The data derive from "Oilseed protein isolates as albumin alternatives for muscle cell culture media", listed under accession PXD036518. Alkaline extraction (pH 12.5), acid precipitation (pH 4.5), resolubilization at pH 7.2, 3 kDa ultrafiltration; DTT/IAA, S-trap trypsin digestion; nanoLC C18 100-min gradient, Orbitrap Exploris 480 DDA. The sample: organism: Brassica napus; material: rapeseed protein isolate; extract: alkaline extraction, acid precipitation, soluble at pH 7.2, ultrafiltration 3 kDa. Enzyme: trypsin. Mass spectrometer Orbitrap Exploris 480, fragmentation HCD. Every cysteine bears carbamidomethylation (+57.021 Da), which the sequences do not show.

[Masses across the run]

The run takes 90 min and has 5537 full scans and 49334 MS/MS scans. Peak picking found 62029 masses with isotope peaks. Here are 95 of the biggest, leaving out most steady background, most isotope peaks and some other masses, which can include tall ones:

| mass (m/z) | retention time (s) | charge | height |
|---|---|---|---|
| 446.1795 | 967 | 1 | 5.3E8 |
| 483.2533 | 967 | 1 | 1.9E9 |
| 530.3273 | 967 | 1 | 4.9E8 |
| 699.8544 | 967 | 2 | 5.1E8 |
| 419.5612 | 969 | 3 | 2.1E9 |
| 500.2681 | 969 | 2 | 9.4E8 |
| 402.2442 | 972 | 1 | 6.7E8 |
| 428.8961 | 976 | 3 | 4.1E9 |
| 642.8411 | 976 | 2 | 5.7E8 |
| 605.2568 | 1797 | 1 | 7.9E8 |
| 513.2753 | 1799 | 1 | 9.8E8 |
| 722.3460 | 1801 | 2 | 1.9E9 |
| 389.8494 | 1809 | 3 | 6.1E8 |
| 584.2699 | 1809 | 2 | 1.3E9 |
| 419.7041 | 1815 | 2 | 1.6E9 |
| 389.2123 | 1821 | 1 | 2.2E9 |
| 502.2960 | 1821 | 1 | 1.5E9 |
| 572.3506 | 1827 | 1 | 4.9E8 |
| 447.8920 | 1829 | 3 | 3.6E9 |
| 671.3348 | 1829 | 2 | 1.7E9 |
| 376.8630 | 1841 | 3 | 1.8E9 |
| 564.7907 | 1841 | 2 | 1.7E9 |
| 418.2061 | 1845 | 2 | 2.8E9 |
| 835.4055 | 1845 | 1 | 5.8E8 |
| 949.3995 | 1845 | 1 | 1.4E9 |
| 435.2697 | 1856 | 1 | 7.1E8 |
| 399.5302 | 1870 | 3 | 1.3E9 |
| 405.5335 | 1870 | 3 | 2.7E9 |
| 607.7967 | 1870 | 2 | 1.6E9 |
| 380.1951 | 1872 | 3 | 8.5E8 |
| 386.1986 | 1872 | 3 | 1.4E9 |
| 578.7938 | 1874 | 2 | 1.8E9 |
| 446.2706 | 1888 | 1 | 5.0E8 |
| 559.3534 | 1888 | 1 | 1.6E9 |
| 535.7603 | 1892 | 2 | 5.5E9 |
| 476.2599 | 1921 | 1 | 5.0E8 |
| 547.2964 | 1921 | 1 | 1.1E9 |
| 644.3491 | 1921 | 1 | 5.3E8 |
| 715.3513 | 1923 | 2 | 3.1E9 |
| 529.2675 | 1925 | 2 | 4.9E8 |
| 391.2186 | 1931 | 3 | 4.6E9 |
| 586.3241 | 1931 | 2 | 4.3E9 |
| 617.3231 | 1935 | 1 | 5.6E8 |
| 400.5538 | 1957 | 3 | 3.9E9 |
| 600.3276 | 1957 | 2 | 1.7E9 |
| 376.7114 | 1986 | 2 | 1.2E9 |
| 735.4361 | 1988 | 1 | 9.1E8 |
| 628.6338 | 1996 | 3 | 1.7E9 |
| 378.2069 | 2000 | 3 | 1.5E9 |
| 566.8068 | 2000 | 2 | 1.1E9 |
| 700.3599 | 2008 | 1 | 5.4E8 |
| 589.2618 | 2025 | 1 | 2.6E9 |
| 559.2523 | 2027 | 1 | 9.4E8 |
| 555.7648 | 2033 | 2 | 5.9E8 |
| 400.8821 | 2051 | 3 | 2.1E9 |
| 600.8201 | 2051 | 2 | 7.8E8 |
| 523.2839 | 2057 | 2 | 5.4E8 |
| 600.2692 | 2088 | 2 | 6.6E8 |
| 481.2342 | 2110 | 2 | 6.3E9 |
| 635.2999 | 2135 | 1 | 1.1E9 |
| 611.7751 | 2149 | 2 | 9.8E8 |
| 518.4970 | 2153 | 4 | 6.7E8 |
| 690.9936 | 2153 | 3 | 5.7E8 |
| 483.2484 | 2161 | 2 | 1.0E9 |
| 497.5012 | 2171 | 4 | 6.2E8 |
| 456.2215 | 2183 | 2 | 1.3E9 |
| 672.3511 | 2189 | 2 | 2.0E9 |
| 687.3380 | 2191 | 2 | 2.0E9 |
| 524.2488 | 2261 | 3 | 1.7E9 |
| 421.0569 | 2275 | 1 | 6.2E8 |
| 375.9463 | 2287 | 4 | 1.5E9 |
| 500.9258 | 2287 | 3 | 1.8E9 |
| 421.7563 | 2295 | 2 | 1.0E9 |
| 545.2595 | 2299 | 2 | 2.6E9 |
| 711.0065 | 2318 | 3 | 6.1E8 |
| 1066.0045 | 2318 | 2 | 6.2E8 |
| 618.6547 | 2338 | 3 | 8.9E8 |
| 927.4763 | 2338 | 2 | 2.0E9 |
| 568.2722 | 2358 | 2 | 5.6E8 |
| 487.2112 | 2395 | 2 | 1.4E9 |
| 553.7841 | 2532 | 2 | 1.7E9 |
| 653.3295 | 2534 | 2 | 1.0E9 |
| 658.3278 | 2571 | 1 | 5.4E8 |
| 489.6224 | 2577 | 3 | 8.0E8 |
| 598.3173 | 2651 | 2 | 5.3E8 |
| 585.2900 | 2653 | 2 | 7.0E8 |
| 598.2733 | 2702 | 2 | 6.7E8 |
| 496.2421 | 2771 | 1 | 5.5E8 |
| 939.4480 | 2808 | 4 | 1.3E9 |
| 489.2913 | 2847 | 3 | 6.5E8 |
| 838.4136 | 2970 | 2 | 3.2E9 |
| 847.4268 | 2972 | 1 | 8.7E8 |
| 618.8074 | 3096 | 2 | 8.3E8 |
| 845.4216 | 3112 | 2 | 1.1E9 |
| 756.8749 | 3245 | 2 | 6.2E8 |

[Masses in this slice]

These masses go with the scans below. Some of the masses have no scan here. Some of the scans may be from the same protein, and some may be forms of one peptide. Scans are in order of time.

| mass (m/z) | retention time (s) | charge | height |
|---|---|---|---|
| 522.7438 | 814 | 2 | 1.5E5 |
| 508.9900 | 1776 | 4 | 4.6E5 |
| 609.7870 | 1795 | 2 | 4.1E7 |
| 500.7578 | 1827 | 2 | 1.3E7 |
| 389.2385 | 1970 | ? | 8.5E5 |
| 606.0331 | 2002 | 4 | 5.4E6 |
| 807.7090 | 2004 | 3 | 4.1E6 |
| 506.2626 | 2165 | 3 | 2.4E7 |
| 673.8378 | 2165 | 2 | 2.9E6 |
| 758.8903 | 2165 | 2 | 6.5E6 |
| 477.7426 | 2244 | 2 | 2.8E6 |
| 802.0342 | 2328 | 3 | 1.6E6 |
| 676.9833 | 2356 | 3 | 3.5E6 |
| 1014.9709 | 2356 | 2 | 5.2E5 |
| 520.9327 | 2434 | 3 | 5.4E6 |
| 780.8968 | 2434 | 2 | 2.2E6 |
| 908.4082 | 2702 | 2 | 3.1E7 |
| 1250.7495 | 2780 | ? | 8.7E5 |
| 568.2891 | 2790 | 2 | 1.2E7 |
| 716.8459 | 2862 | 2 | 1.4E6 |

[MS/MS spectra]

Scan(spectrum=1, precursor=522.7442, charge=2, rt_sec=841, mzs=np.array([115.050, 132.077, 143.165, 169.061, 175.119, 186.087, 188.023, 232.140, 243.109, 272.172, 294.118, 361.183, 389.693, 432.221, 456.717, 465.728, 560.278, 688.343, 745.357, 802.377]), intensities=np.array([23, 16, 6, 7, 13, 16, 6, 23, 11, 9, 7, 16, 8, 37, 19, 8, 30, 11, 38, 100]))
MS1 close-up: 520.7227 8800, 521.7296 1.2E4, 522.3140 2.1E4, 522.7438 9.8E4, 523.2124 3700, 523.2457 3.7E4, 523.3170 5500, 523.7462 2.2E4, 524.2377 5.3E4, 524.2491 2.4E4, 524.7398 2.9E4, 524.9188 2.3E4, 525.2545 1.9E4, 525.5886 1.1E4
Potential peptides:
1. GGQGGQQAEGR, 99%
Source protein: Seed biotin-containing protein SBP65 (HID58_016451, A0ABQ8DMY3)
Identified fragments:
| m/z | ion |
|---|---|
| 175.119 | y1 |
| 232.140 | y2 |
| 361.183 | y3 |
| 432.221 | y4 |
| 560.278 | y5 |
| 688.343 | y6 |
| 745.357 | y7 |
| 802.377 | y8 |
| 115.050 | b2 |
| 243.109 | b3 |
| 456.717 | y9-18^2 |
| 186.087 | int GQ |

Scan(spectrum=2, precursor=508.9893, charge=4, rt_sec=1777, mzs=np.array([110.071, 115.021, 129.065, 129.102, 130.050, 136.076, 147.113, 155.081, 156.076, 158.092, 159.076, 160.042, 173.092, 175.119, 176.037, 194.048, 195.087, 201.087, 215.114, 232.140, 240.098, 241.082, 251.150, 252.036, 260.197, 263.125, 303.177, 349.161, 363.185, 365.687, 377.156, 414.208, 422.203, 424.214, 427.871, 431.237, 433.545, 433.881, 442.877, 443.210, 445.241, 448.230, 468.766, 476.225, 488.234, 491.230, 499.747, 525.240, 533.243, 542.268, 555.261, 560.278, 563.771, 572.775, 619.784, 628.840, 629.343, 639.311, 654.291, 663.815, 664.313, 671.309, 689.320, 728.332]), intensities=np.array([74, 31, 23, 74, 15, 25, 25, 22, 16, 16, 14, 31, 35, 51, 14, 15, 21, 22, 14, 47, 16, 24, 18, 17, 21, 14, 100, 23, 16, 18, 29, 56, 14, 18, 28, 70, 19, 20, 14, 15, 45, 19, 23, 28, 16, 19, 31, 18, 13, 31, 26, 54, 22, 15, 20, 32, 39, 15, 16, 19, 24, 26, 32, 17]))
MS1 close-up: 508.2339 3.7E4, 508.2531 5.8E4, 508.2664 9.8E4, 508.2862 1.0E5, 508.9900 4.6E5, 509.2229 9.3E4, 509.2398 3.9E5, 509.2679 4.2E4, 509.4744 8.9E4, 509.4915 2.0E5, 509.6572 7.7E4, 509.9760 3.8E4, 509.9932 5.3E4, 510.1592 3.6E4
Potential peptides:
1. EAGHVGAHKEQEAEEQAGR, 90%
Source protein: Seed biotin-containing protein SBP65 (HID58_016451, A0ABQ8DMY3)
Identified fragments:
| m/z | ion |
|---|---|
| 175.119 | y1 |
| 232.140 | y2 |
| 303.177 | y3 |
| 431.237 | y4 |
| 560.278 | y5 |
| 689.320 | y6 |
| 201.087 | b2 |
| 572.775 | b11^2 |
| 158.092 | y1-17 |
| 215.114 | y2-17 |
| 414.208 | y4-17 |
| 542.268 | y5-18 |
| 671.309 | y6-18 |
| 240.098 | b3-18 |
| 377.156 | b4-18 |
| 476.225 | b5-18 |
| 533.243 | b6-18 |
| 499.747 | b10-18^2 |
| 563.771 | b11-18^2 |
| 663.815 | b13-18^2 |
| 728.332 | b14-18^2 |
| 173.092 | a2 |
| 129.065 | int AG |
| 195.087 | int GH |
| 110.071 | Imm-H |
| 664.313 | b13-18^2 iso1 |

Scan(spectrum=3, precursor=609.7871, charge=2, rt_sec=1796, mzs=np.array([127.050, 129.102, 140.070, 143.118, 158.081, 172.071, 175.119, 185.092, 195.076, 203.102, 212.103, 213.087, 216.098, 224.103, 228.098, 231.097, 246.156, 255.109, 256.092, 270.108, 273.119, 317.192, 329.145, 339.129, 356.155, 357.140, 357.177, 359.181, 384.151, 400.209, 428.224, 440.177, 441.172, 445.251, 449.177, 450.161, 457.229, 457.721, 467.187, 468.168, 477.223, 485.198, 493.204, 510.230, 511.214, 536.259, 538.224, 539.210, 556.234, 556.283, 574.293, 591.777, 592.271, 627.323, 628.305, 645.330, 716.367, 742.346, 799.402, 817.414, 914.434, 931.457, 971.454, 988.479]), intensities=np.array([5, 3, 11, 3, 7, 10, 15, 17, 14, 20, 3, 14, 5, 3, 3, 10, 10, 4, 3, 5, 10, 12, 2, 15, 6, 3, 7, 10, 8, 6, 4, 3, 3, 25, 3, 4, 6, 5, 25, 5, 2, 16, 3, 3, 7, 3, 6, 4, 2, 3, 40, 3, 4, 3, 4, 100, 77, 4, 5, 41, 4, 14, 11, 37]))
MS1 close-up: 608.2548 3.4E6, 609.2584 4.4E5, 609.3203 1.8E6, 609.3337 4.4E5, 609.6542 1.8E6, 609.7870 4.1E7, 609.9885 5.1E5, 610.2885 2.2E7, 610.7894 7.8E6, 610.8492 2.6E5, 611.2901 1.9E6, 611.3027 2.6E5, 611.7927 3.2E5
Potential peptides:
1. ETGNTAAEQAAR, 99%
Source protein: Seed biotin-containing protein SBP65 (HID58_016451, A0ABQ8DMY3)
Identified fragments:
| m/z | ion |
|---|---|
| 175.119 | y1 |
| 246.156 | y2 |
| 317.192 | y3 |
| 445.251 | y4 |
| 574.293 | y5 |
| 645.330 | y6 |
| 716.367 | y7 |
| 817.414 | y8 |
| 931.457 | y9 |
| 988.479 | y10 |
| 231.097 | b2 |
| 428.224 | y4-17 |
| 556.283 | y5-18 |
| 627.323 | y6-18 |
| 628.305 | y6-17 |
| 799.402 | y8-18 |
| 400.209 | y8-18^2 |
| 914.434 | y9-17 |
| 457.229 | y9-18^2 |
| 457.721 | y9-17^2 |
| 971.454 | y10-17 |
| 536.259 | y11-18^2 |
| 213.087 | b2-18 |
| 270.108 | b3-18 |
| 384.151 | b4-18 |
| 485.198 | b5-18 |
| 556.234 | b6-18 |
| 203.102 | a2 |
| 172.071 | int GN |
| 216.098 | int NT |
| 255.109 | int TGN-18 |
| 273.119 | int TGN |
| 329.145 | int AEQ |

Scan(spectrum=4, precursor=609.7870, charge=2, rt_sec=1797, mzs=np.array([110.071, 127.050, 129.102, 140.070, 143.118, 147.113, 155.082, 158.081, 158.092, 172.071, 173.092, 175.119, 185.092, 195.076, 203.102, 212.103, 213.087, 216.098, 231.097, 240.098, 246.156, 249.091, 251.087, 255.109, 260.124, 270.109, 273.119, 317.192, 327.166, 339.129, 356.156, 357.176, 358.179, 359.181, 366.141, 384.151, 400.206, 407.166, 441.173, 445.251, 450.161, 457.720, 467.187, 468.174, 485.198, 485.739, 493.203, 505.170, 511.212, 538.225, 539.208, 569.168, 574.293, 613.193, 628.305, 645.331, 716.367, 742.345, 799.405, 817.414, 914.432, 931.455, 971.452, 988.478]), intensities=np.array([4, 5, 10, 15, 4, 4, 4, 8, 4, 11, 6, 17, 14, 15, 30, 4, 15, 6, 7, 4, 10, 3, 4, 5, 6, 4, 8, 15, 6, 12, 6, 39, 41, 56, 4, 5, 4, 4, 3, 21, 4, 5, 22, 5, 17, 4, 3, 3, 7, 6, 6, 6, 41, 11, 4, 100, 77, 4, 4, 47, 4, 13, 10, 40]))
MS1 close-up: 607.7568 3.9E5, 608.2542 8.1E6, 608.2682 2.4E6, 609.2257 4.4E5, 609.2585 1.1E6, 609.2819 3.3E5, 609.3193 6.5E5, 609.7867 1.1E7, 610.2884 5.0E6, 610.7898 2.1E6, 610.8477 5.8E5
Same precursor as scan 3 and at about the same time. The peaks in common include that scan's y3, y4, y5, y6, y7, y8, y9 and y10.
Potential peptides:
1. ETGNTAAEQAAR, 99%
Source protein: Seed biotin-containing protein SBP65 (HID58_016451, A0ABQ8DMY3)
Identified fragments:
| m/z | ion |
|---|---|
| 175.119 | y1 |
| 246.156 | y2 |
| 317.192 | y3 |
| 445.251 | y4 |
| 574.293 | y5 |
| 645.331 | y6 |
| 716.367 | y7 |
| 817.414 | y8 |
| 931.455 | y9 |
| 988.478 | y10 |
| 231.097 | b2 |
| 158.092 | y1-17 |
| 628.305 | y6-17 |
| 799.405 | y8-18 |
| 400.206 | y8-18^2 |
| 914.432 | y9-17 |
| 457.720 | y9-17^2 |
| 971.452 | y10-17 |
| 485.739 | y10-18^2 |
| 213.087 | b2-18 |
| 270.109 | b3-18 |
| 384.151 | b4-18 |
| 485.198 | b5-18 |
| 203.102 | a2 |
| 260.124 | a3 |
| 155.082 | int TA-18 |
| 172.071 | int GN |
| 173.092 | int TA |
| 216.098 | int NT |
| 255.109 | int TGN-18 |
| 273.119 | int TGN |

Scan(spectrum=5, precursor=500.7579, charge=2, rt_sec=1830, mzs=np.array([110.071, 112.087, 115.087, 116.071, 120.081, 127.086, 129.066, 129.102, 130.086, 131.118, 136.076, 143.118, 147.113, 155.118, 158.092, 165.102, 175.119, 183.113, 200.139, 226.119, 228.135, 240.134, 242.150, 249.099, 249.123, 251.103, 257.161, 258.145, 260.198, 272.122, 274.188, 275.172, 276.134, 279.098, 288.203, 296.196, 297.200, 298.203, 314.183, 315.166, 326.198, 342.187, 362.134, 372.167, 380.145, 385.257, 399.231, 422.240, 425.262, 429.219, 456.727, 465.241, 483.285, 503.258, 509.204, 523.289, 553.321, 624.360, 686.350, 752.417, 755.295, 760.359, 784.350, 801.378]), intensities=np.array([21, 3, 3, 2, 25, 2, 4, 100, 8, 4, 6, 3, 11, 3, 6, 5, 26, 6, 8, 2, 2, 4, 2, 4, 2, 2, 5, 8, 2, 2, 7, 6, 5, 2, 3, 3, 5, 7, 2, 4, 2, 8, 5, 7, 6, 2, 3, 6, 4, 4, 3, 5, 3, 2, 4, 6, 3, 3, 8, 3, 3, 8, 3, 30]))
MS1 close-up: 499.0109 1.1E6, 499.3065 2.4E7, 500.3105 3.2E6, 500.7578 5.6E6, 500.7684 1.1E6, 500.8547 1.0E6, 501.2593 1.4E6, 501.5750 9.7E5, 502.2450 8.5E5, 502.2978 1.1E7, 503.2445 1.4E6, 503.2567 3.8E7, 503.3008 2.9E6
Potential peptides:
1. AKDYTFQK, 99%
Source protein: Seed biotin-containing protein SBP65 (HID58_016451, A0ABQ8DMY3)
Identified fragments:
| m/z | ion |
|---|---|
| 147.113 | y1 |
| 275.172 | y2 |
| 422.240 | y3 |
| 523.289 | y4 |
| 686.350 | y5 |
| 801.378 | y6 |
| 465.241 | y7^2 |
| 200.139 | b2 |
| 315.166 | b3 |
| 129.102 | y1-18 |
| 130.086 | y1-17 |
| 257.161 | y2-18 |
| 258.145 | y2-17 |
| 784.350 | y6-17 |
| 456.727 | y7-17^2 |
| 183.113 | b2-17 |
| 362.134 | int DYT-18 |
| 380.145 | int DYT |
| 120.081 | Imm-F |
| 136.076 | Imm-Y |

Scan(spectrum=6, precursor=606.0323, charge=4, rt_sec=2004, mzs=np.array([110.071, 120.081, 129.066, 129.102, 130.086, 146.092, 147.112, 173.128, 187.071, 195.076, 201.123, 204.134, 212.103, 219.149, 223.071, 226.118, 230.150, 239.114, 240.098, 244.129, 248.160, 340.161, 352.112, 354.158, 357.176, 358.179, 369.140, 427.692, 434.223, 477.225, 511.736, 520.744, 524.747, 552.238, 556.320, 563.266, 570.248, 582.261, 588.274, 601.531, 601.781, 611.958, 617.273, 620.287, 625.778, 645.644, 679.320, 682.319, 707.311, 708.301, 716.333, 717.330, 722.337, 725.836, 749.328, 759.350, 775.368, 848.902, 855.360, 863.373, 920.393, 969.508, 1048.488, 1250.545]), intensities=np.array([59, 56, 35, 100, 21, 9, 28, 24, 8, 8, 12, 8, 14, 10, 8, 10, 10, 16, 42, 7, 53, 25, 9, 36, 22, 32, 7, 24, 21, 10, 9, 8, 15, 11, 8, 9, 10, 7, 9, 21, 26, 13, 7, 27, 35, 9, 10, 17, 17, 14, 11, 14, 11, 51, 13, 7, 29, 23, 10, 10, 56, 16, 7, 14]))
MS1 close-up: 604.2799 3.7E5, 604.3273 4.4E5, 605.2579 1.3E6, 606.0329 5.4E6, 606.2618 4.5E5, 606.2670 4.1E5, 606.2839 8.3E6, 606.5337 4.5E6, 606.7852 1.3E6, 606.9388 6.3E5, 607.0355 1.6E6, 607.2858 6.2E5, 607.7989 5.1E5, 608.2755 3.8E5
Potential peptides:
1. QQETTHFVSLSDKGNEGEGETK, 99%
Source protein: Seed biotin-containing protein SBP65 (HID58_016451, A0ABQ8DMY3)
Identified fragments:
| m/z | ion |
|---|---|
| 147.112 | y1 |
| 248.160 | y2 |
| 434.223 | y4 |
| 563.266 | y5 |
| 620.287 | y6 |
| 749.328 | y7 |
| 863.373 | y8 |
| 920.393 | y9 |
| 1048.488 | y10 |
| 524.747 | y10^2 |
| 582.261 | y11^2 |
| 1250.545 | y12 |
| 625.778 | y12^2 |
| 682.319 | y13^2 |
| 725.836 | y14^2 |
| 775.368 | y15^2 |
| 848.902 | y16^2 |
| 611.958 | y17^3 |
| 645.644 | y18^3 |
| 679.320 | y19^3 |
| 722.337 | y20^3 |
| 129.102 | y1-18 |
| 130.086 | y1-17 |
| 230.150 | y2-18 |
| 239.114 | b2-18 |
| 240.098 | b2-17 |
| 369.140 | b3-17 |
| 570.248 | b5-18 |
| 707.311 | b6-18 |
| 354.158 | b6-18^2 |
| 855.360 | b7-17 |
| 427.692 | b7-18^2 |
| 477.225 | b8-18^2 |
| 520.744 | b9-18^2 |
| 601.531 | prec-18^4 |
| 601.781 | prec-17^4 |
| 173.128 | int SL-28 |
| 187.071 | int EG |
| 201.123 | int SL |
| 244.129 | int DK |
| 340.161 | int TTH |
| 110.071 | Imm-H |
| 120.081 | Imm-F |

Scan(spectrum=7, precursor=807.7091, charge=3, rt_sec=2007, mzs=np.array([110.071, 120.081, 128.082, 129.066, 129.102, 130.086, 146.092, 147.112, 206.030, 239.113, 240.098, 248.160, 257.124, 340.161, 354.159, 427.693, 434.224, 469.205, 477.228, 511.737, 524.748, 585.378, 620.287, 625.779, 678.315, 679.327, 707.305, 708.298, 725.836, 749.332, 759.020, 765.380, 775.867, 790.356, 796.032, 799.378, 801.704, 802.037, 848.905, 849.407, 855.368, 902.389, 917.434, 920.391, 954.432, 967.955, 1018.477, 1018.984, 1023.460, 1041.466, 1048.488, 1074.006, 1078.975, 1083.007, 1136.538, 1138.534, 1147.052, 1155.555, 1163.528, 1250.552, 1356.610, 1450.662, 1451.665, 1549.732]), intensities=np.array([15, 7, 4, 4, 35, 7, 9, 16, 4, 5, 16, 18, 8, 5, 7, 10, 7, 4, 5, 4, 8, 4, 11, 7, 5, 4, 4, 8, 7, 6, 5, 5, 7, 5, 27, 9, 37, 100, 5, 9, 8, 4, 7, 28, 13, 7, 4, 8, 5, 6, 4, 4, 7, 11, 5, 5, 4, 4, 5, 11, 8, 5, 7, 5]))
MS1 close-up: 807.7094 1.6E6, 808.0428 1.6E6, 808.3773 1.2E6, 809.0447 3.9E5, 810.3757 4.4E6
Same neutral mass as scan 6, at another charge and at about the same time. Recurring here: that scan's y9, y10, y10^2, y12, y12^2, y14^2, y16^2 and y19^3.
Potential peptides:
1. QQETTHFVSLSDKGNEGEGETK, 99%
Source protein: Seed biotin-containing protein SBP65 (HID58_016451, A0ABQ8DMY3)
Identified fragments:
| m/z | ion |
|---|---|
| 147.112 | y1 |
| 248.160 | y2 |
| 434.224 | y4 |
| 620.287 | y6 |
| 749.332 | y7 |
| 920.391 | y9 |
| 1048.488 | y10 |
| 524.748 | y10^2 |
| 1163.528 | y11 |
| 1250.552 | y12 |
| 625.779 | y12^2 |
| 1450.662 | y14 |
| 725.836 | y14^2 |
| 1549.732 | y15 |
| 848.905 | y16^2 |
| 917.434 | y17^2 |
| 967.955 | y18^2 |
| 1018.477 | y19^2 |
| 679.327 | y19^3 |
| 1083.007 | y20^2 |
| 257.124 | b2 |
| 129.102 | y1-18 |
| 130.086 | y1-17 |
| 902.389 | y9-18 |
| 1074.006 | y20-18^2 |
| 1138.534 | y21-17^2 |
| 239.113 | b2-18 |
| 240.098 | b2-17 |
| 469.205 | b4-18 |
| 707.305 | b6-18 |
| 708.298 | b6-17 |
| 354.159 | b6-18^2 |
| 855.368 | b7-17 |
| 427.693 | b7-18^2 |
| 954.432 | b8-17 |
| 477.228 | b8-18^2 |
| 1041.466 | b9-17 |
| 1356.610 | b12-17 |
| 678.315 | b12-18^2 |
| 1078.975 | b20-17^2 |
| 801.704 | prec-18^3 |
| 802.037 | prec-17^3 |
| 340.161 | int TTH |
| 110.071 | Imm-H |
| 120.081 | Imm-F |
| 849.407 | y16^2 iso1 |
| 1018.984 | y19^2 iso1 |
| 1451.665 | y14 iso1 |

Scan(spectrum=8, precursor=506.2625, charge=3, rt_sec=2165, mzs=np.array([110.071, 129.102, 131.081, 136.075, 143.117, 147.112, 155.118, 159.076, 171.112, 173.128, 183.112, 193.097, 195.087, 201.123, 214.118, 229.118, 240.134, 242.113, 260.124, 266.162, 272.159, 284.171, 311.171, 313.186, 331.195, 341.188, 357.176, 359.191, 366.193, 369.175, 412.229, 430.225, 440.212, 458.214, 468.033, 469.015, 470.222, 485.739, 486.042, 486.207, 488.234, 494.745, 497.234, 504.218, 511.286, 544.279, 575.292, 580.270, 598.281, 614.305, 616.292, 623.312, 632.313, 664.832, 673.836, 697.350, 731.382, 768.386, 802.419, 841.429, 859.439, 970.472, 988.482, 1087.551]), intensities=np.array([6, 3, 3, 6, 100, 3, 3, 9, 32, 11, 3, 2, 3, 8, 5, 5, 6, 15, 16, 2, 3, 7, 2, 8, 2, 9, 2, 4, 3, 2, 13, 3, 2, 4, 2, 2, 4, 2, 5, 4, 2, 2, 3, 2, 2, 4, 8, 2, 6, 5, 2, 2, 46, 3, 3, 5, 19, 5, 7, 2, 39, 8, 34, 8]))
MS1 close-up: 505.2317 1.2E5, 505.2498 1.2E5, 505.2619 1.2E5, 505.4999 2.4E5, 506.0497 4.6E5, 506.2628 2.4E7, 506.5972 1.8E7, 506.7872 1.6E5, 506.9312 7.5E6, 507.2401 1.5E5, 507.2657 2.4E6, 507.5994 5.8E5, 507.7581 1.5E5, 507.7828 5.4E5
Potential peptides:
1. AVTGTVEGAVGYAGHK, 99%
Source protein: Seed biotin-containing protein SBP65 (HID58_016451, A0ABQ8DMY3)
Identified fragments:
| m/z | ion |
|---|---|
| 147.112 | y1 |
| 284.171 | y2 |
| 341.188 | y3 |
| 412.229 | y4 |
| 575.292 | y5 |
| 632.313 | y6 |
| 731.382 | y7 |
| 366.193 | y7^2 |
| 802.419 | y8 |
| 859.439 | y9 |
| 988.482 | y10 |
| 494.745 | y10^2 |
| 1087.551 | y11 |
| 544.279 | y11^2 |
| 623.312 | y13^2 |
| 673.836 | y14^2 |
| 171.112 | b2 |
| 272.159 | b3 |
| 430.225 | b5 |
| 129.102 | y1-18 |
| 266.162 | y2-18 |
| 970.472 | y10-18 |
| 485.739 | y10-18^2 |
| 614.305 | y13-18^2 |
| 664.832 | y14-18^2 |
| 311.171 | b4-18 |
| 511.286 | b6-18 |
| 697.350 | b8-18 |
| 768.386 | b9-18 |
| 143.117 | a2 |
| 131.081 | int TG-28 |
| 159.076 | int TG |
| 173.128 | int VT-28 |
| 183.112 | int VT-18 |
| 195.087 | int GH |
| 201.123 | int VT |
| 229.118 | int VE |
| 242.113 | int TGT-18 |
| 260.124 | int TGT |
| 357.176 | int VEGA |
| 359.191 | int VTGT |
| 110.071 | Imm-H |
| 136.075 | Imm-Y |

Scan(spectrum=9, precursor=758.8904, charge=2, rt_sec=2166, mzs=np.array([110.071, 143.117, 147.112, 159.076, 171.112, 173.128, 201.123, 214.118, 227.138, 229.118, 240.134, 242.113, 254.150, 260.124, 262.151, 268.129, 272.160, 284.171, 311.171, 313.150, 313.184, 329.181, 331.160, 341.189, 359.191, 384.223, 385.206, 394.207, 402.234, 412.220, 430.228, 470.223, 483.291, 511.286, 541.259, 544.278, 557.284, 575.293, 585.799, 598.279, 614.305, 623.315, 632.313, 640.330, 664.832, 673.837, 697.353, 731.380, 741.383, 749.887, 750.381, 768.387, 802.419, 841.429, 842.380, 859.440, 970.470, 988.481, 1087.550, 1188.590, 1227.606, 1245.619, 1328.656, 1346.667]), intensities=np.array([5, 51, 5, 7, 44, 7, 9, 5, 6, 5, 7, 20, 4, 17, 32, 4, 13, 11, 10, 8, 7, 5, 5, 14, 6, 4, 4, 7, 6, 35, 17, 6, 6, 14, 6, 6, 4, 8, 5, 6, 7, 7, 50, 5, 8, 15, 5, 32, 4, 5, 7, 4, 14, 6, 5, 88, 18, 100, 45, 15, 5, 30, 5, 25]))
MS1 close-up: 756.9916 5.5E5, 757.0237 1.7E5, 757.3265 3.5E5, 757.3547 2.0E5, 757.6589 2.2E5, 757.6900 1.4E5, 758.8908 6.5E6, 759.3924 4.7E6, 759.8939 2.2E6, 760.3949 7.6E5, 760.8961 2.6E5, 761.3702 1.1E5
The same neutral mass as scan 8, at another charge and at about the same time. The peaks in common include that scan's y7, y8, y9, y10, y11, y11^2, y13^2 and y14^2.
Potential peptides:
1. AVTGTVEGAVGYAGHK, 99%
Source protein: Seed biotin-containing protein SBP65 (HID58_016451, A0ABQ8DMY3)
Identified fragments:
| m/z | ion |
|---|---|
| 147.112 | y1 |
| 284.171 | y2 |
| 341.189 | y3 |
| 575.293 | y5 |
| 632.313 | y6 |
| 731.380 | y7 |
| 802.419 | y8 |
| 859.440 | y9 |
| 988.481 | y10 |
| 1087.550 | y11 |
| 544.278 | y11^2 |
| 1188.590 | y12 |
| 1245.619 | y13 |
| 623.315 | y13^2 |
| 1346.667 | y14 |
| 673.837 | y14^2 |
| 171.112 | b2 |
| 272.160 | b3 |
| 329.181 | b4 |
| 430.228 | b5 |
| 970.470 | y10-18 |
| 585.799 | y12-18^2 |
| 1227.606 | y13-18 |
| 614.305 | y13-18^2 |
| 1328.656 | y14-18 |
| 664.832 | y14-18^2 |
| 254.150 | b3-18 |
| 311.171 | b4-18 |
| 412.220 | b5-18 |
| 511.286 | b6-18 |
| 640.330 | b7-18 |
| 697.353 | b8-18 |
| 768.387 | b9-18 |
| 143.117 | a2 |
| 402.234 | a5 |
| 749.887 | prec-18^2 |
| 750.381 | prec-17^2 |
| 159.076 | int TG |
| 173.128 | int VT-28 |
| 201.123 | int VT |
| 229.118 | int VE |
| 242.113 | int TGT-18 |
| 260.124 | int TGT |
| 359.191 | int VTGT |
| 110.071 | Imm-H |

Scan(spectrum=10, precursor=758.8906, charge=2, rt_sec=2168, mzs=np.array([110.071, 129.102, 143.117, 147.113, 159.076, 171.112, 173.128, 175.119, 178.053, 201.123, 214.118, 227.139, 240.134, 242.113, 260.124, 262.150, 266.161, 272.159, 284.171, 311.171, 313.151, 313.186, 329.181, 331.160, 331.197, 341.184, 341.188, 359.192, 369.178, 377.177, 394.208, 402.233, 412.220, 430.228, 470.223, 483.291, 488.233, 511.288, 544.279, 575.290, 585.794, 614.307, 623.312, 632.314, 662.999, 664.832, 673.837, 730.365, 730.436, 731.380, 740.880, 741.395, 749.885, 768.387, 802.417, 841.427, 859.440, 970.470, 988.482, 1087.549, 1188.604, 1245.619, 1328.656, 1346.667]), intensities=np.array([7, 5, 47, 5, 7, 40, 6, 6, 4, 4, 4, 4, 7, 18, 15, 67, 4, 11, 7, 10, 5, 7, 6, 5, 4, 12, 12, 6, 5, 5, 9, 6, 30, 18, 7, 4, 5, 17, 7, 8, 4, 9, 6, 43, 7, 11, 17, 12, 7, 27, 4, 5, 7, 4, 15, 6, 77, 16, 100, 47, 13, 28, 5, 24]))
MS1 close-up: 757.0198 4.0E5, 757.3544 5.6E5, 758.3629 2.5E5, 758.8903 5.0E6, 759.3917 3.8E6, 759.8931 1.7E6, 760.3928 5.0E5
Same precursor as scan 9 and at about the same time. Shared peaks include that scan's y10, y11, y11^2, y12, y13, y13^2, y14 and y14^2.
Potential peptides:
1. AVTGTVEGAVGYAGHK, 99%
Source protein: Seed biotin-containing protein SBP65 (HID58_016451, A0ABQ8DMY3)
Identified fragments:
| m/z | ion |
|---|---|
| 147.113 | y1 |
| 284.171 | y2 |
| 341.188 | y3 |
| 575.290 | y5 |
| 632.314 | y6 |
| 731.380 | y7 |
| 802.417 | y8 |
| 859.440 | y9 |
| 988.482 | y10 |
| 1087.549 | y11 |
| 544.279 | y11^2 |
| 1188.604 | y12 |
| 1245.619 | y13 |
| 623.312 | y13^2 |
| 1346.667 | y14 |
| 673.837 | y14^2 |
| 171.112 | b2 |
| 272.159 | b3 |
| 329.181 | b4 |
| 430.228 | b5 |
| 129.102 | y1-18 |
| 266.161 | y2-18 |
| 970.470 | y10-18 |
| 585.794 | y12-18^2 |
| 614.307 | y13-18^2 |
| 1328.656 | y14-18 |
| 664.832 | y14-18^2 |
| 311.171 | b4-18 |
| 412.220 | b5-18 |
| 511.288 | b6-18 |
| 768.387 | b9-18 |
| 143.117 | a2 |
| 402.233 | a5 |
| 749.885 | prec-18^2 |
| 159.076 | int TG |
| 173.128 | int VT-28 |
| 201.123 | int VT |
| 242.113 | int TGT-18 |
| 260.124 | int TGT |
| 359.192 | int VTGT |
| 110.071 | Imm-H |

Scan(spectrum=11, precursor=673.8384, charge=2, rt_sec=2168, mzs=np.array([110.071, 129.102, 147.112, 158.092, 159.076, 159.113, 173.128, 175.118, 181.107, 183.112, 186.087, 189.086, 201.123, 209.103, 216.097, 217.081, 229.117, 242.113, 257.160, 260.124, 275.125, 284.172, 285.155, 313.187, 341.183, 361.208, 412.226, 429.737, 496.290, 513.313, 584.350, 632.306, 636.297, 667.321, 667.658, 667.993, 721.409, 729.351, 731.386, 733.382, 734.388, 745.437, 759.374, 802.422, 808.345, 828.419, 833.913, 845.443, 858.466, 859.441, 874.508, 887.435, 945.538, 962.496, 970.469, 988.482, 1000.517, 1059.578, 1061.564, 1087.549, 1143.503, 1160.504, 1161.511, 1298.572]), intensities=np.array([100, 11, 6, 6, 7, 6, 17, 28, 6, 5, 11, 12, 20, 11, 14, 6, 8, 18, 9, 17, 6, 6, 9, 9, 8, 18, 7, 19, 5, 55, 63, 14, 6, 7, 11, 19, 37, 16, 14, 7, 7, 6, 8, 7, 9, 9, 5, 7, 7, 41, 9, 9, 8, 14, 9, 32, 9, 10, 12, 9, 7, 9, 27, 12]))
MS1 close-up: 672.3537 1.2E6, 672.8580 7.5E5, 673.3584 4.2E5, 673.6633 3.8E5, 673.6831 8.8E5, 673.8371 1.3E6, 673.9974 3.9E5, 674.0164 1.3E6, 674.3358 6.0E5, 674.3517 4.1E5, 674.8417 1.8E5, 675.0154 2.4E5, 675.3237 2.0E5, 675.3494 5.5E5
Against scan 8, the neutral mass is about 170.10 Da lighter. The two peak together, so the shorter may have broken off the longer in the ion source. Recurring here: scan 8's y2, y4, y6, y7, y8, y9, y10 and y11. Moved by the same mass: scan 8's b5 to 260.124 (b3 here).
Potential peptides:
1. TGTVEGAVGYAGHK, 99%
Source protein: Seed biotin-containing protein SBP65 (HID58_016451, A0ABQ8DMY3)
Identified fragments:
| m/z | ion |
|---|---|
| 147.112 | y1 |
| 284.172 | y2 |
| 412.226 | y4 |
| 632.306 | y6 |
| 731.386 | y7 |
| 802.422 | y8 |
| 859.441 | y9 |
| 988.482 | y10 |
| 1087.549 | y11 |
| 159.076 | b2 |
| 260.124 | b3 |
| 129.102 | y1-18 |
| 970.469 | y10-18 |
| 242.113 | b3-18 |
| 341.183 | b4-18 |
| 285.155 | int GAVG |
| 110.071 | Imm-H |

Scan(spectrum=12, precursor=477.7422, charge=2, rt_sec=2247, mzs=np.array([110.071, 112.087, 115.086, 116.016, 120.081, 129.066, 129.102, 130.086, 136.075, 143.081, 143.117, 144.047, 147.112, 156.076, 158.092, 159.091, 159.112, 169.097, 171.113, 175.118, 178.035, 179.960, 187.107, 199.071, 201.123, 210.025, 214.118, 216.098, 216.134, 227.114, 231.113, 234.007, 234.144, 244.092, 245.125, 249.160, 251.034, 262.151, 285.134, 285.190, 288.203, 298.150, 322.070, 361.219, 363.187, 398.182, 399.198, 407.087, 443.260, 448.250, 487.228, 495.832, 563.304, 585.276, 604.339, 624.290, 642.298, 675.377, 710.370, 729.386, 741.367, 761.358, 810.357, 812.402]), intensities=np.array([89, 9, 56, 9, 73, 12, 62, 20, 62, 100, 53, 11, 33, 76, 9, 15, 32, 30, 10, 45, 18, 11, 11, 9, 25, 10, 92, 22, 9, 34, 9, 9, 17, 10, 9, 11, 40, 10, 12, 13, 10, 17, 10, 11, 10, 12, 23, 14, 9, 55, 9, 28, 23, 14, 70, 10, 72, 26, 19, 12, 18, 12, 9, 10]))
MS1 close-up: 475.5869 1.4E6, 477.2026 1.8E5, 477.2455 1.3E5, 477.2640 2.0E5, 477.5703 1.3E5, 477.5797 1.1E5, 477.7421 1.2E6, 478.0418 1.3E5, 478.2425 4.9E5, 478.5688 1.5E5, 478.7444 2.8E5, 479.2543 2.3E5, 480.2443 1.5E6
Potential peptides:
1. AAAVGWTAAH, 99%
Source protein: Seed biotin-containing protein SBP65 (HID58_016451, A0ABQ8DMY3)
Identified fragments:
| m/z | ion |
|---|---|
| 156.076 | y1 |
| 227.114 | y2 |
| 298.150 | y3 |
| 399.198 | y4 |
| 585.276 | y5 |
| 642.298 | y6 |
| 741.367 | y7 |
| 812.402 | y8 |
| 143.081 | b2 |
| 214.118 | b3 |
| 624.290 | y6-18 |
| 115.086 | a2 |
| 110.071 | Imm-H |
| 159.091 | Imm-W |

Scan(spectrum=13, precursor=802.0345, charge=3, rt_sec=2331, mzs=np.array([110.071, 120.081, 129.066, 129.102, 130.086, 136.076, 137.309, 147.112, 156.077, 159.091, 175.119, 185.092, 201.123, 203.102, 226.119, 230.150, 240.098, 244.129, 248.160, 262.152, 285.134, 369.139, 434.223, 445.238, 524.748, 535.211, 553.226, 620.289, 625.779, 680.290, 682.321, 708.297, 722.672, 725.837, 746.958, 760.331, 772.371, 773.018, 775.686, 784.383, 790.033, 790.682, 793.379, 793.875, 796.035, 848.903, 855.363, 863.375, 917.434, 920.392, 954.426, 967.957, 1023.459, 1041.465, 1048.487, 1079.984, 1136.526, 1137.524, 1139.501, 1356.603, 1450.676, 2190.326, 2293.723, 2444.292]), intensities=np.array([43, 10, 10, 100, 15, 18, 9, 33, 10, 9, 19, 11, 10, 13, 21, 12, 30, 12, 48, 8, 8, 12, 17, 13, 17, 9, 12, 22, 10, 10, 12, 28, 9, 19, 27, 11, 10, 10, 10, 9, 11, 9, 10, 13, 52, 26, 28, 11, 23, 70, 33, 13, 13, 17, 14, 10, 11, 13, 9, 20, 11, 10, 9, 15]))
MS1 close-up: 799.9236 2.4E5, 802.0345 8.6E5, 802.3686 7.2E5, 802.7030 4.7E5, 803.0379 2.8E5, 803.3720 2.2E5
Relative to scan 6, this peptide measures about 17.02 Da lighter. Recurring here: scan 6's y8, y9, y10, y10^2, y12^2, y13^2, y14^2 and y16^2.
Potential peptides:
1. (pyro)-QQETTHFVSLSDKGNEGEGETK, 99%
Source protein: Seed biotin-containing protein SBP65 (HID58_016451, A0ABQ8DMY3)
Identified fragments:
| m/z | ion |
|---|---|
| 147.112 | y1 |
| 248.160 | y2 |
| 434.223 | y4 |
| 620.289 | y6 |
| 863.375 | y8 |
| 920.392 | y9 |
| 1048.487 | y10 |
| 524.748 | y10^2 |
| 625.779 | y12^2 |
| 682.321 | y13^2 |
| 1450.676 | y14 |
| 725.837 | y14^2 |
| 848.903 | y16^2 |
| 917.434 | y17^2 |
| 967.957 | y18^2 |
| 240.098 | b2 |
| 369.139 | b3 |
| 708.297 | b6 |
| 855.363 | b7 |
| 954.426 | b8 |
| 1041.465 | b9 |
| 1356.603 | b12 |
| 129.102 | y1-18 |
| 130.086 | y1-17 |
| 230.150 | y2-18 |
| 553.226 | b5-18 |
| 1023.459 | b9-18 |
| 1136.526 | b10-18 |
| 1137.524 | b10-17 |
| 796.035 | prec-18^3 |
| 185.092 | int TT-18 |
| 201.123 | int SL |
| 203.102 | int TT |
| 244.129 | int DK |
| 285.134 | int HF |
| 110.071 | Imm-H |
| 120.081 | Imm-F |

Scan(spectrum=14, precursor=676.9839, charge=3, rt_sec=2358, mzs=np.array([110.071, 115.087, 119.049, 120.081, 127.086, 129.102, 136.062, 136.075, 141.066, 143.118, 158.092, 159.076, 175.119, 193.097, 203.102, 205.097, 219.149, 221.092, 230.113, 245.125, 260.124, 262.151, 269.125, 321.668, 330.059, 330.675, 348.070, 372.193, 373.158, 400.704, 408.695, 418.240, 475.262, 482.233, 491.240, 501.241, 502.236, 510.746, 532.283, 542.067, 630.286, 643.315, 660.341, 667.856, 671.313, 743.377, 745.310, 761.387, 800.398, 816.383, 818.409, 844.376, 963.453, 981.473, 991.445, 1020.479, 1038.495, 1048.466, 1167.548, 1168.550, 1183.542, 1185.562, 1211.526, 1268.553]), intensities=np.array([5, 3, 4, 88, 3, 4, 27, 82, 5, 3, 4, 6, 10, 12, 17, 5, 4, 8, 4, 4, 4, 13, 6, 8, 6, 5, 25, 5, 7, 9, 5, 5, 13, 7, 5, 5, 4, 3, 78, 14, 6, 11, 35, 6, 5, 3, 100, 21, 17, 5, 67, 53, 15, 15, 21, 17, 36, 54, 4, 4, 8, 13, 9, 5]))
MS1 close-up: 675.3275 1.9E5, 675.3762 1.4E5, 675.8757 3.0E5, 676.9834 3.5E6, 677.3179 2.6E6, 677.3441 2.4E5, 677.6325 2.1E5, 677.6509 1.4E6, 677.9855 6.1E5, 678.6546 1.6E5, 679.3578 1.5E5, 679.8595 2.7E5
Potential peptides:
1. GRASEEDVFGYGTQGGGVSR, 99%
Source protein: Seed biotin-containing protein SBP65 (HID58_016451, A0ABQ8DMY3)
Identified fragments:
| m/z | ion |
|---|---|
| 175.119 | y1 |
| 262.151 | y2 |
| 418.240 | y4 |
| 475.262 | y5 |
| 532.283 | y6 |
| 660.341 | y7 |
| 330.675 | y7^2 |
| 761.387 | y8 |
| 818.409 | y9 |
| 981.473 | y10 |
| 491.240 | y10^2 |
| 1038.495 | y11 |
| 1185.562 | y12 |
| 501.241 | b5 |
| 630.286 | b6 |
| 745.310 | b7 |
| 373.158 | b7^2 |
| 844.376 | b8 |
| 991.445 | b9 |
| 1048.466 | b10 |
| 1211.526 | b11 |
| 1268.553 | b12 |
| 158.092 | y1-17 |
| 245.125 | y2-17 |
| 643.315 | y7-17 |
| 321.668 | y7-18^2 |
| 743.377 | y8-18 |
| 800.398 | y9-18 |
| 400.704 | y9-18^2 |
| 482.233 | y10-18^2 |
| 1020.479 | y11-18 |
| 510.746 | y11-18^2 |
| 1167.548 | y12-18 |
| 816.383 | a8 |
| 963.453 | a9 |
| 1183.542 | a11 |
| 671.313 | prec-17^3 |
| 141.066 | int AS-18 |
| 159.076 | int AS |
| 193.097 | int GY-28 |
| 205.097 | int FG |
| 221.092 | int GY |
| 230.113 | int TQ |
| 120.081 | Imm-F |
| 136.075 | Imm-Y |
| 1168.550 | y12-18 iso1 |

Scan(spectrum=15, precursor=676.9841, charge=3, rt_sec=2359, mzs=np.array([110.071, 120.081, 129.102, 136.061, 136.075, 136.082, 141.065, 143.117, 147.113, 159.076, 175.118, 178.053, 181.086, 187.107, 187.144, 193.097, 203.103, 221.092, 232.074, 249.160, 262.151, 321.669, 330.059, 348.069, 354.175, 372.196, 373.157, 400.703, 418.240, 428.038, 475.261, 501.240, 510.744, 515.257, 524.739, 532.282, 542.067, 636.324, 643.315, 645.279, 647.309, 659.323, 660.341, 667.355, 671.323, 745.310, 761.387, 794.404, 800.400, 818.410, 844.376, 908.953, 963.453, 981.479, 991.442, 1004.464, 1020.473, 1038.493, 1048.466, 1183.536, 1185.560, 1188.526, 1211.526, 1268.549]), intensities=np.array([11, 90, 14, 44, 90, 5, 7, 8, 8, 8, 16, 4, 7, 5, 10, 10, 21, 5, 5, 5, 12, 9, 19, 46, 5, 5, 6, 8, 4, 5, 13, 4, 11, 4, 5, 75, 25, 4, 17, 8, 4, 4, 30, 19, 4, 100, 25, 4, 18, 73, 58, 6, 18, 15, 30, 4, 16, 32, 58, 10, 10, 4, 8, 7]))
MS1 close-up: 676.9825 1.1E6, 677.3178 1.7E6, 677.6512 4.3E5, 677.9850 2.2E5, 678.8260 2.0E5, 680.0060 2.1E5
Same precursor as scan 14 and at about the same time. The peaks in common include scan 14's y5, y6, y7, y8, y9, y10, y11 and y12.
Potential peptides:
1. GRASEEDVFGYGTQGGGVSR, 99%
Source protein: Seed biotin-containing protein SBP65 (HID58_016451, A0ABQ8DMY3)
Identified fragments:
| m/z | ion |
|---|---|
| 175.118 | y1 |
| 262.151 | y2 |
| 418.240 | y4 |
| 475.261 | y5 |
| 532.282 | y6 |
| 660.341 | y7 |
| 761.387 | y8 |
| 818.410 | y9 |
| 981.479 | y10 |
| 1038.493 | y11 |
| 1185.560 | y12 |
| 372.196 | b4 |
| 501.240 | b5 |
| 745.310 | b7 |
| 373.157 | b7^2 |
| 844.376 | b8 |
| 991.442 | b9 |
| 1048.466 | b10 |
| 524.739 | b10^2 |
| 1211.526 | b11 |
| 1268.549 | b12 |
| 515.257 | y6-17 |
| 643.315 | y7-17 |
| 321.669 | y7-18^2 |
| 800.400 | y9-18 |
| 400.703 | y9-18^2 |
| 963.453 | y10-18 |
| 1020.473 | y11-18 |
| 510.744 | y11-18^2 |
| 1183.536 | a11 |
| 141.065 | int AS-18 |
| 159.076 | int AS |
| 187.107 | int VS |
| 193.097 | int GY-28 |
| 221.092 | int GY |
| 120.081 | Imm-F |
| 136.075 | Imm-Y |

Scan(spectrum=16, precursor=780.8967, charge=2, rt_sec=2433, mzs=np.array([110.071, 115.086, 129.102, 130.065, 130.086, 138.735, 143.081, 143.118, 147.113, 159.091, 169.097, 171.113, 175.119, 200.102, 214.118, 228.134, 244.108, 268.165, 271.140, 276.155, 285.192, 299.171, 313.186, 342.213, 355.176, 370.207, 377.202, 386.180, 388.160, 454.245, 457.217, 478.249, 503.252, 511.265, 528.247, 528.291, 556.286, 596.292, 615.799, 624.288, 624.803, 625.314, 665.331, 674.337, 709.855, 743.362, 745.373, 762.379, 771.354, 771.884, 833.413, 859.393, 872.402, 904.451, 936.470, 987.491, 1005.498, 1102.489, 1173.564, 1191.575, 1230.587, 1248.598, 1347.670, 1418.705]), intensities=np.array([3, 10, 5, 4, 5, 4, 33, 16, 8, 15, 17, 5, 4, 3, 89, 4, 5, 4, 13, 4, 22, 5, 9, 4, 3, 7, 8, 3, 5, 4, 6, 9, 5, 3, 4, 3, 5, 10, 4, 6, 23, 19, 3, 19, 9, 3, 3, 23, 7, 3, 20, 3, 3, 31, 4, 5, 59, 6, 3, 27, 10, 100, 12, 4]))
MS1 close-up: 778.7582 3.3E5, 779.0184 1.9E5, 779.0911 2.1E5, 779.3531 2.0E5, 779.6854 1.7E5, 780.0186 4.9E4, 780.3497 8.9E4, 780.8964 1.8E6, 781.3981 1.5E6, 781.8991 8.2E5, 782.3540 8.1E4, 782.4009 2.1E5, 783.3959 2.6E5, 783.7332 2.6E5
Against scan 12, this peptide measures about 606.31 Da heavier. The peaks in common include that scan's b2 and b3. Shifted by that mass: that scan's y1 to 762.379 (y6 here), y2 to 833.413 (y7 here), y3 to 904.451 (y8 here), y4 to 1005.498 (y9 here), y5 to 1191.575 (y10 here).
Potential peptides:
1. AAAVGWTAAHFTTEK, 99%
Source protein: Seed biotin-containing protein SBP65 (HID58_016451, A0ABQ8DMY3)
Identified fragments:
| m/z | ion |
|---|---|
| 147.113 | y1 |
| 276.155 | y2 |
| 377.202 | y3 |
| 478.249 | y4 |
| 625.314 | y5 |
| 762.379 | y6 |
| 833.413 | y7 |
| 904.451 | y8 |
| 1005.498 | y9 |
| 503.252 | y9^2 |
| 1191.575 | y10 |
| 596.292 | y10^2 |
| 1248.598 | y11 |
| 624.803 | y11^2 |
| 1347.670 | y12 |
| 674.337 | y12^2 |
| 1418.705 | y13 |
| 709.855 | y13^2 |
| 745.373 | y14^2 |
| 143.081 | b2 |
| 214.118 | b3 |
| 313.186 | b4 |
| 370.207 | b5 |
| 556.286 | b6 |
| 936.470 | b10 |
| 129.102 | y1-18 |
| 130.086 | y1-17 |
| 987.491 | y9-18 |
| 1173.564 | y10-18 |
| 1230.587 | y11-18 |
| 615.799 | y11-18^2 |
| 665.331 | y12-18^2 |
| 115.086 | a2 |
| 285.192 | a4 |
| 342.213 | a5 |
| 528.291 | a6 |
| 771.884 | prec-18^2 |
| 143.118 | int AV-28 |
| 171.113 | int AV |
| 228.134 | int AVG |
| 244.108 | int GW |
| 299.171 | int AAVG |
| 386.180 | int HFT |
| 457.217 | int AHFT |
| 110.071 | Imm-H |
| 159.091 | Imm-W |

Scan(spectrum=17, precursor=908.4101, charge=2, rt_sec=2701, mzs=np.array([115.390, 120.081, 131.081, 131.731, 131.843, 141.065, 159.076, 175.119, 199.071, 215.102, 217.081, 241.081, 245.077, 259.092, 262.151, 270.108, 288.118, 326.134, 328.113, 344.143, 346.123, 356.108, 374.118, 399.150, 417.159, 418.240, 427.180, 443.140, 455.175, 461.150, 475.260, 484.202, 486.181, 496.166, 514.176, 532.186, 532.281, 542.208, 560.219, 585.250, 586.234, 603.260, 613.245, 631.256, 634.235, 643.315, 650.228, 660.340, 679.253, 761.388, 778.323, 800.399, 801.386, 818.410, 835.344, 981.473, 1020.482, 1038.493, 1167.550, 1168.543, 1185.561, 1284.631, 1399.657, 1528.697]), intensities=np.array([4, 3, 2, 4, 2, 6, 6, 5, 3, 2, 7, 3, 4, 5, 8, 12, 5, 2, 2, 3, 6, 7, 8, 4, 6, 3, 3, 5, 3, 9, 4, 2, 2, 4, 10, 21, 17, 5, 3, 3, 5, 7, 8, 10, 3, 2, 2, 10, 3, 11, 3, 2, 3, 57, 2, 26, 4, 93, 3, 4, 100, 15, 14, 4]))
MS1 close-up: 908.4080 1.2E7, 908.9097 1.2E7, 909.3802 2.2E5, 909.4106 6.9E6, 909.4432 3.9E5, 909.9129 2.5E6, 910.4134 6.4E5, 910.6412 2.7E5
Relative to scan 14, this peptide measures about 213.12 Da lighter. Recurring here: scan 14's y5, y6, y7, y8, y9, y10, y11 and y12. Moved by the same mass: scan 14's b5 to 288.118 (b3 here), b6 to 417.159 (b4 here), b7 to 532.186 (b5 here), b8 to 631.256 (b6 here), b9 to 778.323 (b7 here).
Potential peptides:
1. ASEEDVFGYGTQGGGVSR, 99%
Source protein: Seed biotin-containing protein SBP65 (HID58_016451, A0ABQ8DMY3)
Identified fragments:
| m/z | ion |
|---|---|
| 175.119 | y1 |
| 262.151 | y2 |
| 418.240 | y4 |
| 475.260 | y5 |
| 532.281 | y6 |
| 660.340 | y7 |
| 761.388 | y8 |
| 818.410 | y9 |
| 981.473 | y10 |
| 1038.493 | y11 |
| 1185.561 | y12 |
| 1284.631 | y13 |
| 1399.657 | y14 |
| 1528.697 | y15 |
| 159.076 | b2 |
| 288.118 | b3 |
| 417.159 | b4 |
| 532.186 | b5 |
| 631.256 | b6 |
| 778.323 | b7 |
| 835.344 | b8 |
| 643.315 | y7-17 |
| 800.399 | y9-18 |
| 801.386 | y9-17 |
| 1020.482 | y11-18 |
| 1167.550 | y12-18 |
| 1168.543 | y12-17 |
| 141.065 | b2-18 |
| 270.108 | b3-18 |
| 399.150 | b4-18 |
| 514.176 | b5-18 |
| 613.245 | b6-18 |
| 131.081 | a2 |
| 603.260 | a6 |
| 199.071 | int SE-18 |
| 215.102 | int DV |
| 217.081 | int SE |
| 241.081 | int EE-18 |
| 245.077 | int ED |
| 259.092 | int EE |
| 326.134 | int EDV-18 |
| 328.113 | int SEE-18 |
| 344.143 | int EDV |
| 346.123 | int SEE |
| 356.108 | int EED-18 |
| 374.118 | int EED |
| 461.150 | int SEED |
| 120.081 | Imm-F |

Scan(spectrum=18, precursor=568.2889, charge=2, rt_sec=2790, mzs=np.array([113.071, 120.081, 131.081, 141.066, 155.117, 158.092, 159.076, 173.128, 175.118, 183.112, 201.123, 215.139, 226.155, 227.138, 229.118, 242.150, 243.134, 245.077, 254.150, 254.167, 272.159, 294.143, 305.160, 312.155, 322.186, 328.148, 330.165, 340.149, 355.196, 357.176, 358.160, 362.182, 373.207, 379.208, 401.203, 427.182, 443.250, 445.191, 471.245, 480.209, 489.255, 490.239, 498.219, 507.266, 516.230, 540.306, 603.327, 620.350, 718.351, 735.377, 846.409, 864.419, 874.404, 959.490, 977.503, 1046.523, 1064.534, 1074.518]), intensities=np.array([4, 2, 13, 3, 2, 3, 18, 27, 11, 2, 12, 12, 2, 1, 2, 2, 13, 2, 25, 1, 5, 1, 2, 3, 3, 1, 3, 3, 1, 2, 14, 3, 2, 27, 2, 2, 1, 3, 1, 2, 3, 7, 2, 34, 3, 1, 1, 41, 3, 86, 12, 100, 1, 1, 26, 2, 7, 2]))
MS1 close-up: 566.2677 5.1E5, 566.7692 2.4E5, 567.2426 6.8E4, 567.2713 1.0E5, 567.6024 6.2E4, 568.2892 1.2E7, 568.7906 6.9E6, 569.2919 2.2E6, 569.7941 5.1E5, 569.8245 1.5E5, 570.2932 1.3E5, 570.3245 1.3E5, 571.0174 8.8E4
Potential peptides:
1. ASLEDIQGFR, 99%
Source protein: Seed biotin-containing protein SBP65 (HID58_016451, A0ABQ8DMY3)
Identified fragments:
| m/z | ion |
|---|---|
| 175.118 | y1 |
| 322.186 | y2 |
| 379.208 | y3 |
| 507.266 | y4 |
| 620.350 | y5 |
| 735.377 | y6 |
| 864.419 | y7 |
| 977.503 | y8 |
| 489.255 | y8^2 |
| 1064.534 | y9 |
| 159.076 | b2 |
| 272.159 | b3 |
| 401.203 | b4 |
| 516.230 | b5 |
| 158.092 | y1-17 |
| 305.160 | y2-17 |
| 362.182 | y3-17 |
| 490.239 | y4-17 |
| 603.327 | y5-17 |
| 718.351 | y6-17 |
| 846.409 | y7-18 |
| 959.490 | y8-18 |
| 1046.523 | y9-18 |
| 141.066 | b2-18 |
| 254.150 | b3-18 |
| 498.219 | b5-18 |
| 131.081 | a2 |
| 373.207 | a4 |
| 173.128 | int SL-28 |
| 183.112 | int SL-18 |
| 201.123 | int SL |
| 215.139 | int LE-28 |
| 229.118 | int DI |
| 242.150 | int IQ |
| 243.134 | int LE |
| 245.077 | int ED |
| 312.155 | int SLE-18 |
| 330.165 | int SLE |
| 340.149 | int LED-18 |
| 357.176 | int DIQ |
| 358.160 | int LED |
| 445.191 | int SLED |
| 471.245 | int LEDI |
| 120.081 | Imm-F |

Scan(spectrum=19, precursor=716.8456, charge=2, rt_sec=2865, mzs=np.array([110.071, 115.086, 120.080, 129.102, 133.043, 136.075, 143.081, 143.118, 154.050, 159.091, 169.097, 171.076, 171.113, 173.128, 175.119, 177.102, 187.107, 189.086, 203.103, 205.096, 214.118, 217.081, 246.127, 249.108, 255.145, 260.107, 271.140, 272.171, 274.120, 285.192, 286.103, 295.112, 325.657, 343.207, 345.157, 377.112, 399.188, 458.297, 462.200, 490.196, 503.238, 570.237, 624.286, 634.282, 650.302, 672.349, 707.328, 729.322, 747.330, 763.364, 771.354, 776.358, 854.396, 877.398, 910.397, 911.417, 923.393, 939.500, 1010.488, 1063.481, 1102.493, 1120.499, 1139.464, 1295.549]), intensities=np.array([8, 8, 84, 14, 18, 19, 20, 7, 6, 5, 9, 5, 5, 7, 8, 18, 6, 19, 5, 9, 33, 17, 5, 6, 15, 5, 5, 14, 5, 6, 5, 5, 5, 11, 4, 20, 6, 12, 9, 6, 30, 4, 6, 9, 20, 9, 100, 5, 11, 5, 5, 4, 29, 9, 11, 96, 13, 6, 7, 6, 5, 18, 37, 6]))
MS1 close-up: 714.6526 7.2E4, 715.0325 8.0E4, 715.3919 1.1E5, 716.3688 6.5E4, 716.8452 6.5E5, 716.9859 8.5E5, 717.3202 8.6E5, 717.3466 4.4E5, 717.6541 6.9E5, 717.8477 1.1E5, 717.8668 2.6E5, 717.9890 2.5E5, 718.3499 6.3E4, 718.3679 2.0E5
Relative to scan 16, this peptide measures about 128.10 Da lighter. The peaks in common include scan 16's b2 and b3. Moved by the same mass: that scan's y6 to 634.282 (y5 here), y8 to 776.358 (y7 here), y9 to 877.398 (y8 here), y10 to 1063.481 (y9 here), y11 to 1120.499 (y10 here).
Potential peptides:
1. AAAVGWTAAHFTTE, 98%
Source protein: Seed biotin-containing protein SBP65 (HID58_016451, A0ABQ8DMY3)
Identified fragments:
| m/z | ion |
|---|---|
| 249.108 | y2 |
| 634.282 | y5 |
| 776.358 | y7 |
| 877.398 | y8 |
| 1063.481 | y9 |
| 1120.499 | y10 |
| 143.081 | b2 |
| 214.118 | b3 |
| 1102.493 | y10-18 |
| 115.086 | a2 |
| 345.157 | int GWT |
| 110.071 | Imm-H |
| 120.080 | Imm-F |
| 159.091 | Imm-W |

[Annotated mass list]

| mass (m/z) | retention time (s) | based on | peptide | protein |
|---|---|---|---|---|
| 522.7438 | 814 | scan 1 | GGQGGQQAEGR | Seed biotin-containing protein SBP65 (A0ABQ8DMY3) |
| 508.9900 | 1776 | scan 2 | EAGHVGAHKEQEAEEQAGR | Seed biotin-containing protein SBP65 (A0ABQ8DMY3) |
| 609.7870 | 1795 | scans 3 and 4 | ETGNTAAEQAAR | Seed biotin-containing protein SBP65 (A0ABQ8DMY3) |
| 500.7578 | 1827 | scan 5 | AKDYTFQK | Seed biotin-containing protein SBP65 (A0ABQ8DMY3) |
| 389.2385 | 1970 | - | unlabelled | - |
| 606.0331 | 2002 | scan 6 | QQETTHFVSLSDKGNEGEGETK | Seed biotin-containing protein SBP65 (A0ABQ8DMY3) |
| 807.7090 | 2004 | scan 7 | QQETTHFVSLSDKGNEGEGETK | Seed biotin-containing protein SBP65 (A0ABQ8DMY3) |
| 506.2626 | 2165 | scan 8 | AVTGTVEGAVGYAGHK | Seed biotin-containing protein SBP65 (A0ABQ8DMY3) |
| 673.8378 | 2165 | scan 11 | TGTVEGAVGYAGHK | Seed biotin-containing protein SBP65 (A0ABQ8DMY3) |
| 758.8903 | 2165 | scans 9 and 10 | AVTGTVEGAVGYAGHK | Seed biotin-containing protein SBP65 (A0ABQ8DMY3) |
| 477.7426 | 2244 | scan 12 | AAAVGWTAAH | Seed biotin-containing protein SBP65 (A0ABQ8DMY3) |
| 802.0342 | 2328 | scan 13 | (pyro)-QQETTHFVSLSDKGNEGEGETK | Seed biotin-containing protein SBP65 (A0ABQ8DMY3) |
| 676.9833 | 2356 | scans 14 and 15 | GRASEEDVFGYGTQGGGVSR | Seed biotin-containing protein SBP65 (A0ABQ8DMY3) |
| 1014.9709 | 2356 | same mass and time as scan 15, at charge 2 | GRASEEDVFGYGTQGGGVSR | Seed biotin-containing protein SBP65 (A0ABQ8DMY3) |
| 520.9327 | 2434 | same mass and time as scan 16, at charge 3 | AAAVGWTAAHFTTEK | Seed biotin-containing protein SBP65 (A0ABQ8DMY3) |
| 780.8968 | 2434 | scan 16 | AAAVGWTAAHFTTEK | Seed biotin-containing protein SBP65 (A0ABQ8DMY3) |
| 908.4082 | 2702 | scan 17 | ASEEDVFGYGTQGGGVSR | Seed biotin-containing protein SBP65 (A0ABQ8DMY3) |
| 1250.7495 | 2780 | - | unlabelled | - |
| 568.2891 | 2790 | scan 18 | ASLEDIQGFR | Seed biotin-containing protein SBP65 (A0ABQ8DMY3) |
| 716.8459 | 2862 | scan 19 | AAAVGWTAAHFTTE | Seed biotin-containing protein SBP65 (A0ABQ8DMY3) |

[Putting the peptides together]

- Scans 1, 2, 3, 4, 5, 6, 7, 8, 9, 10, 11, 12, 13, 14, 15, 16, 17, 18 and 19: 13 peptides of Seed biotin-containing protein SBP65 (HID58_016451, A0ABQ8DMY3). These scans cover residues 46-67, 101-110, 138-148, 188-206, 326-337, 422-429, 499-513, 520-535 and 603-622 of its 689 residues.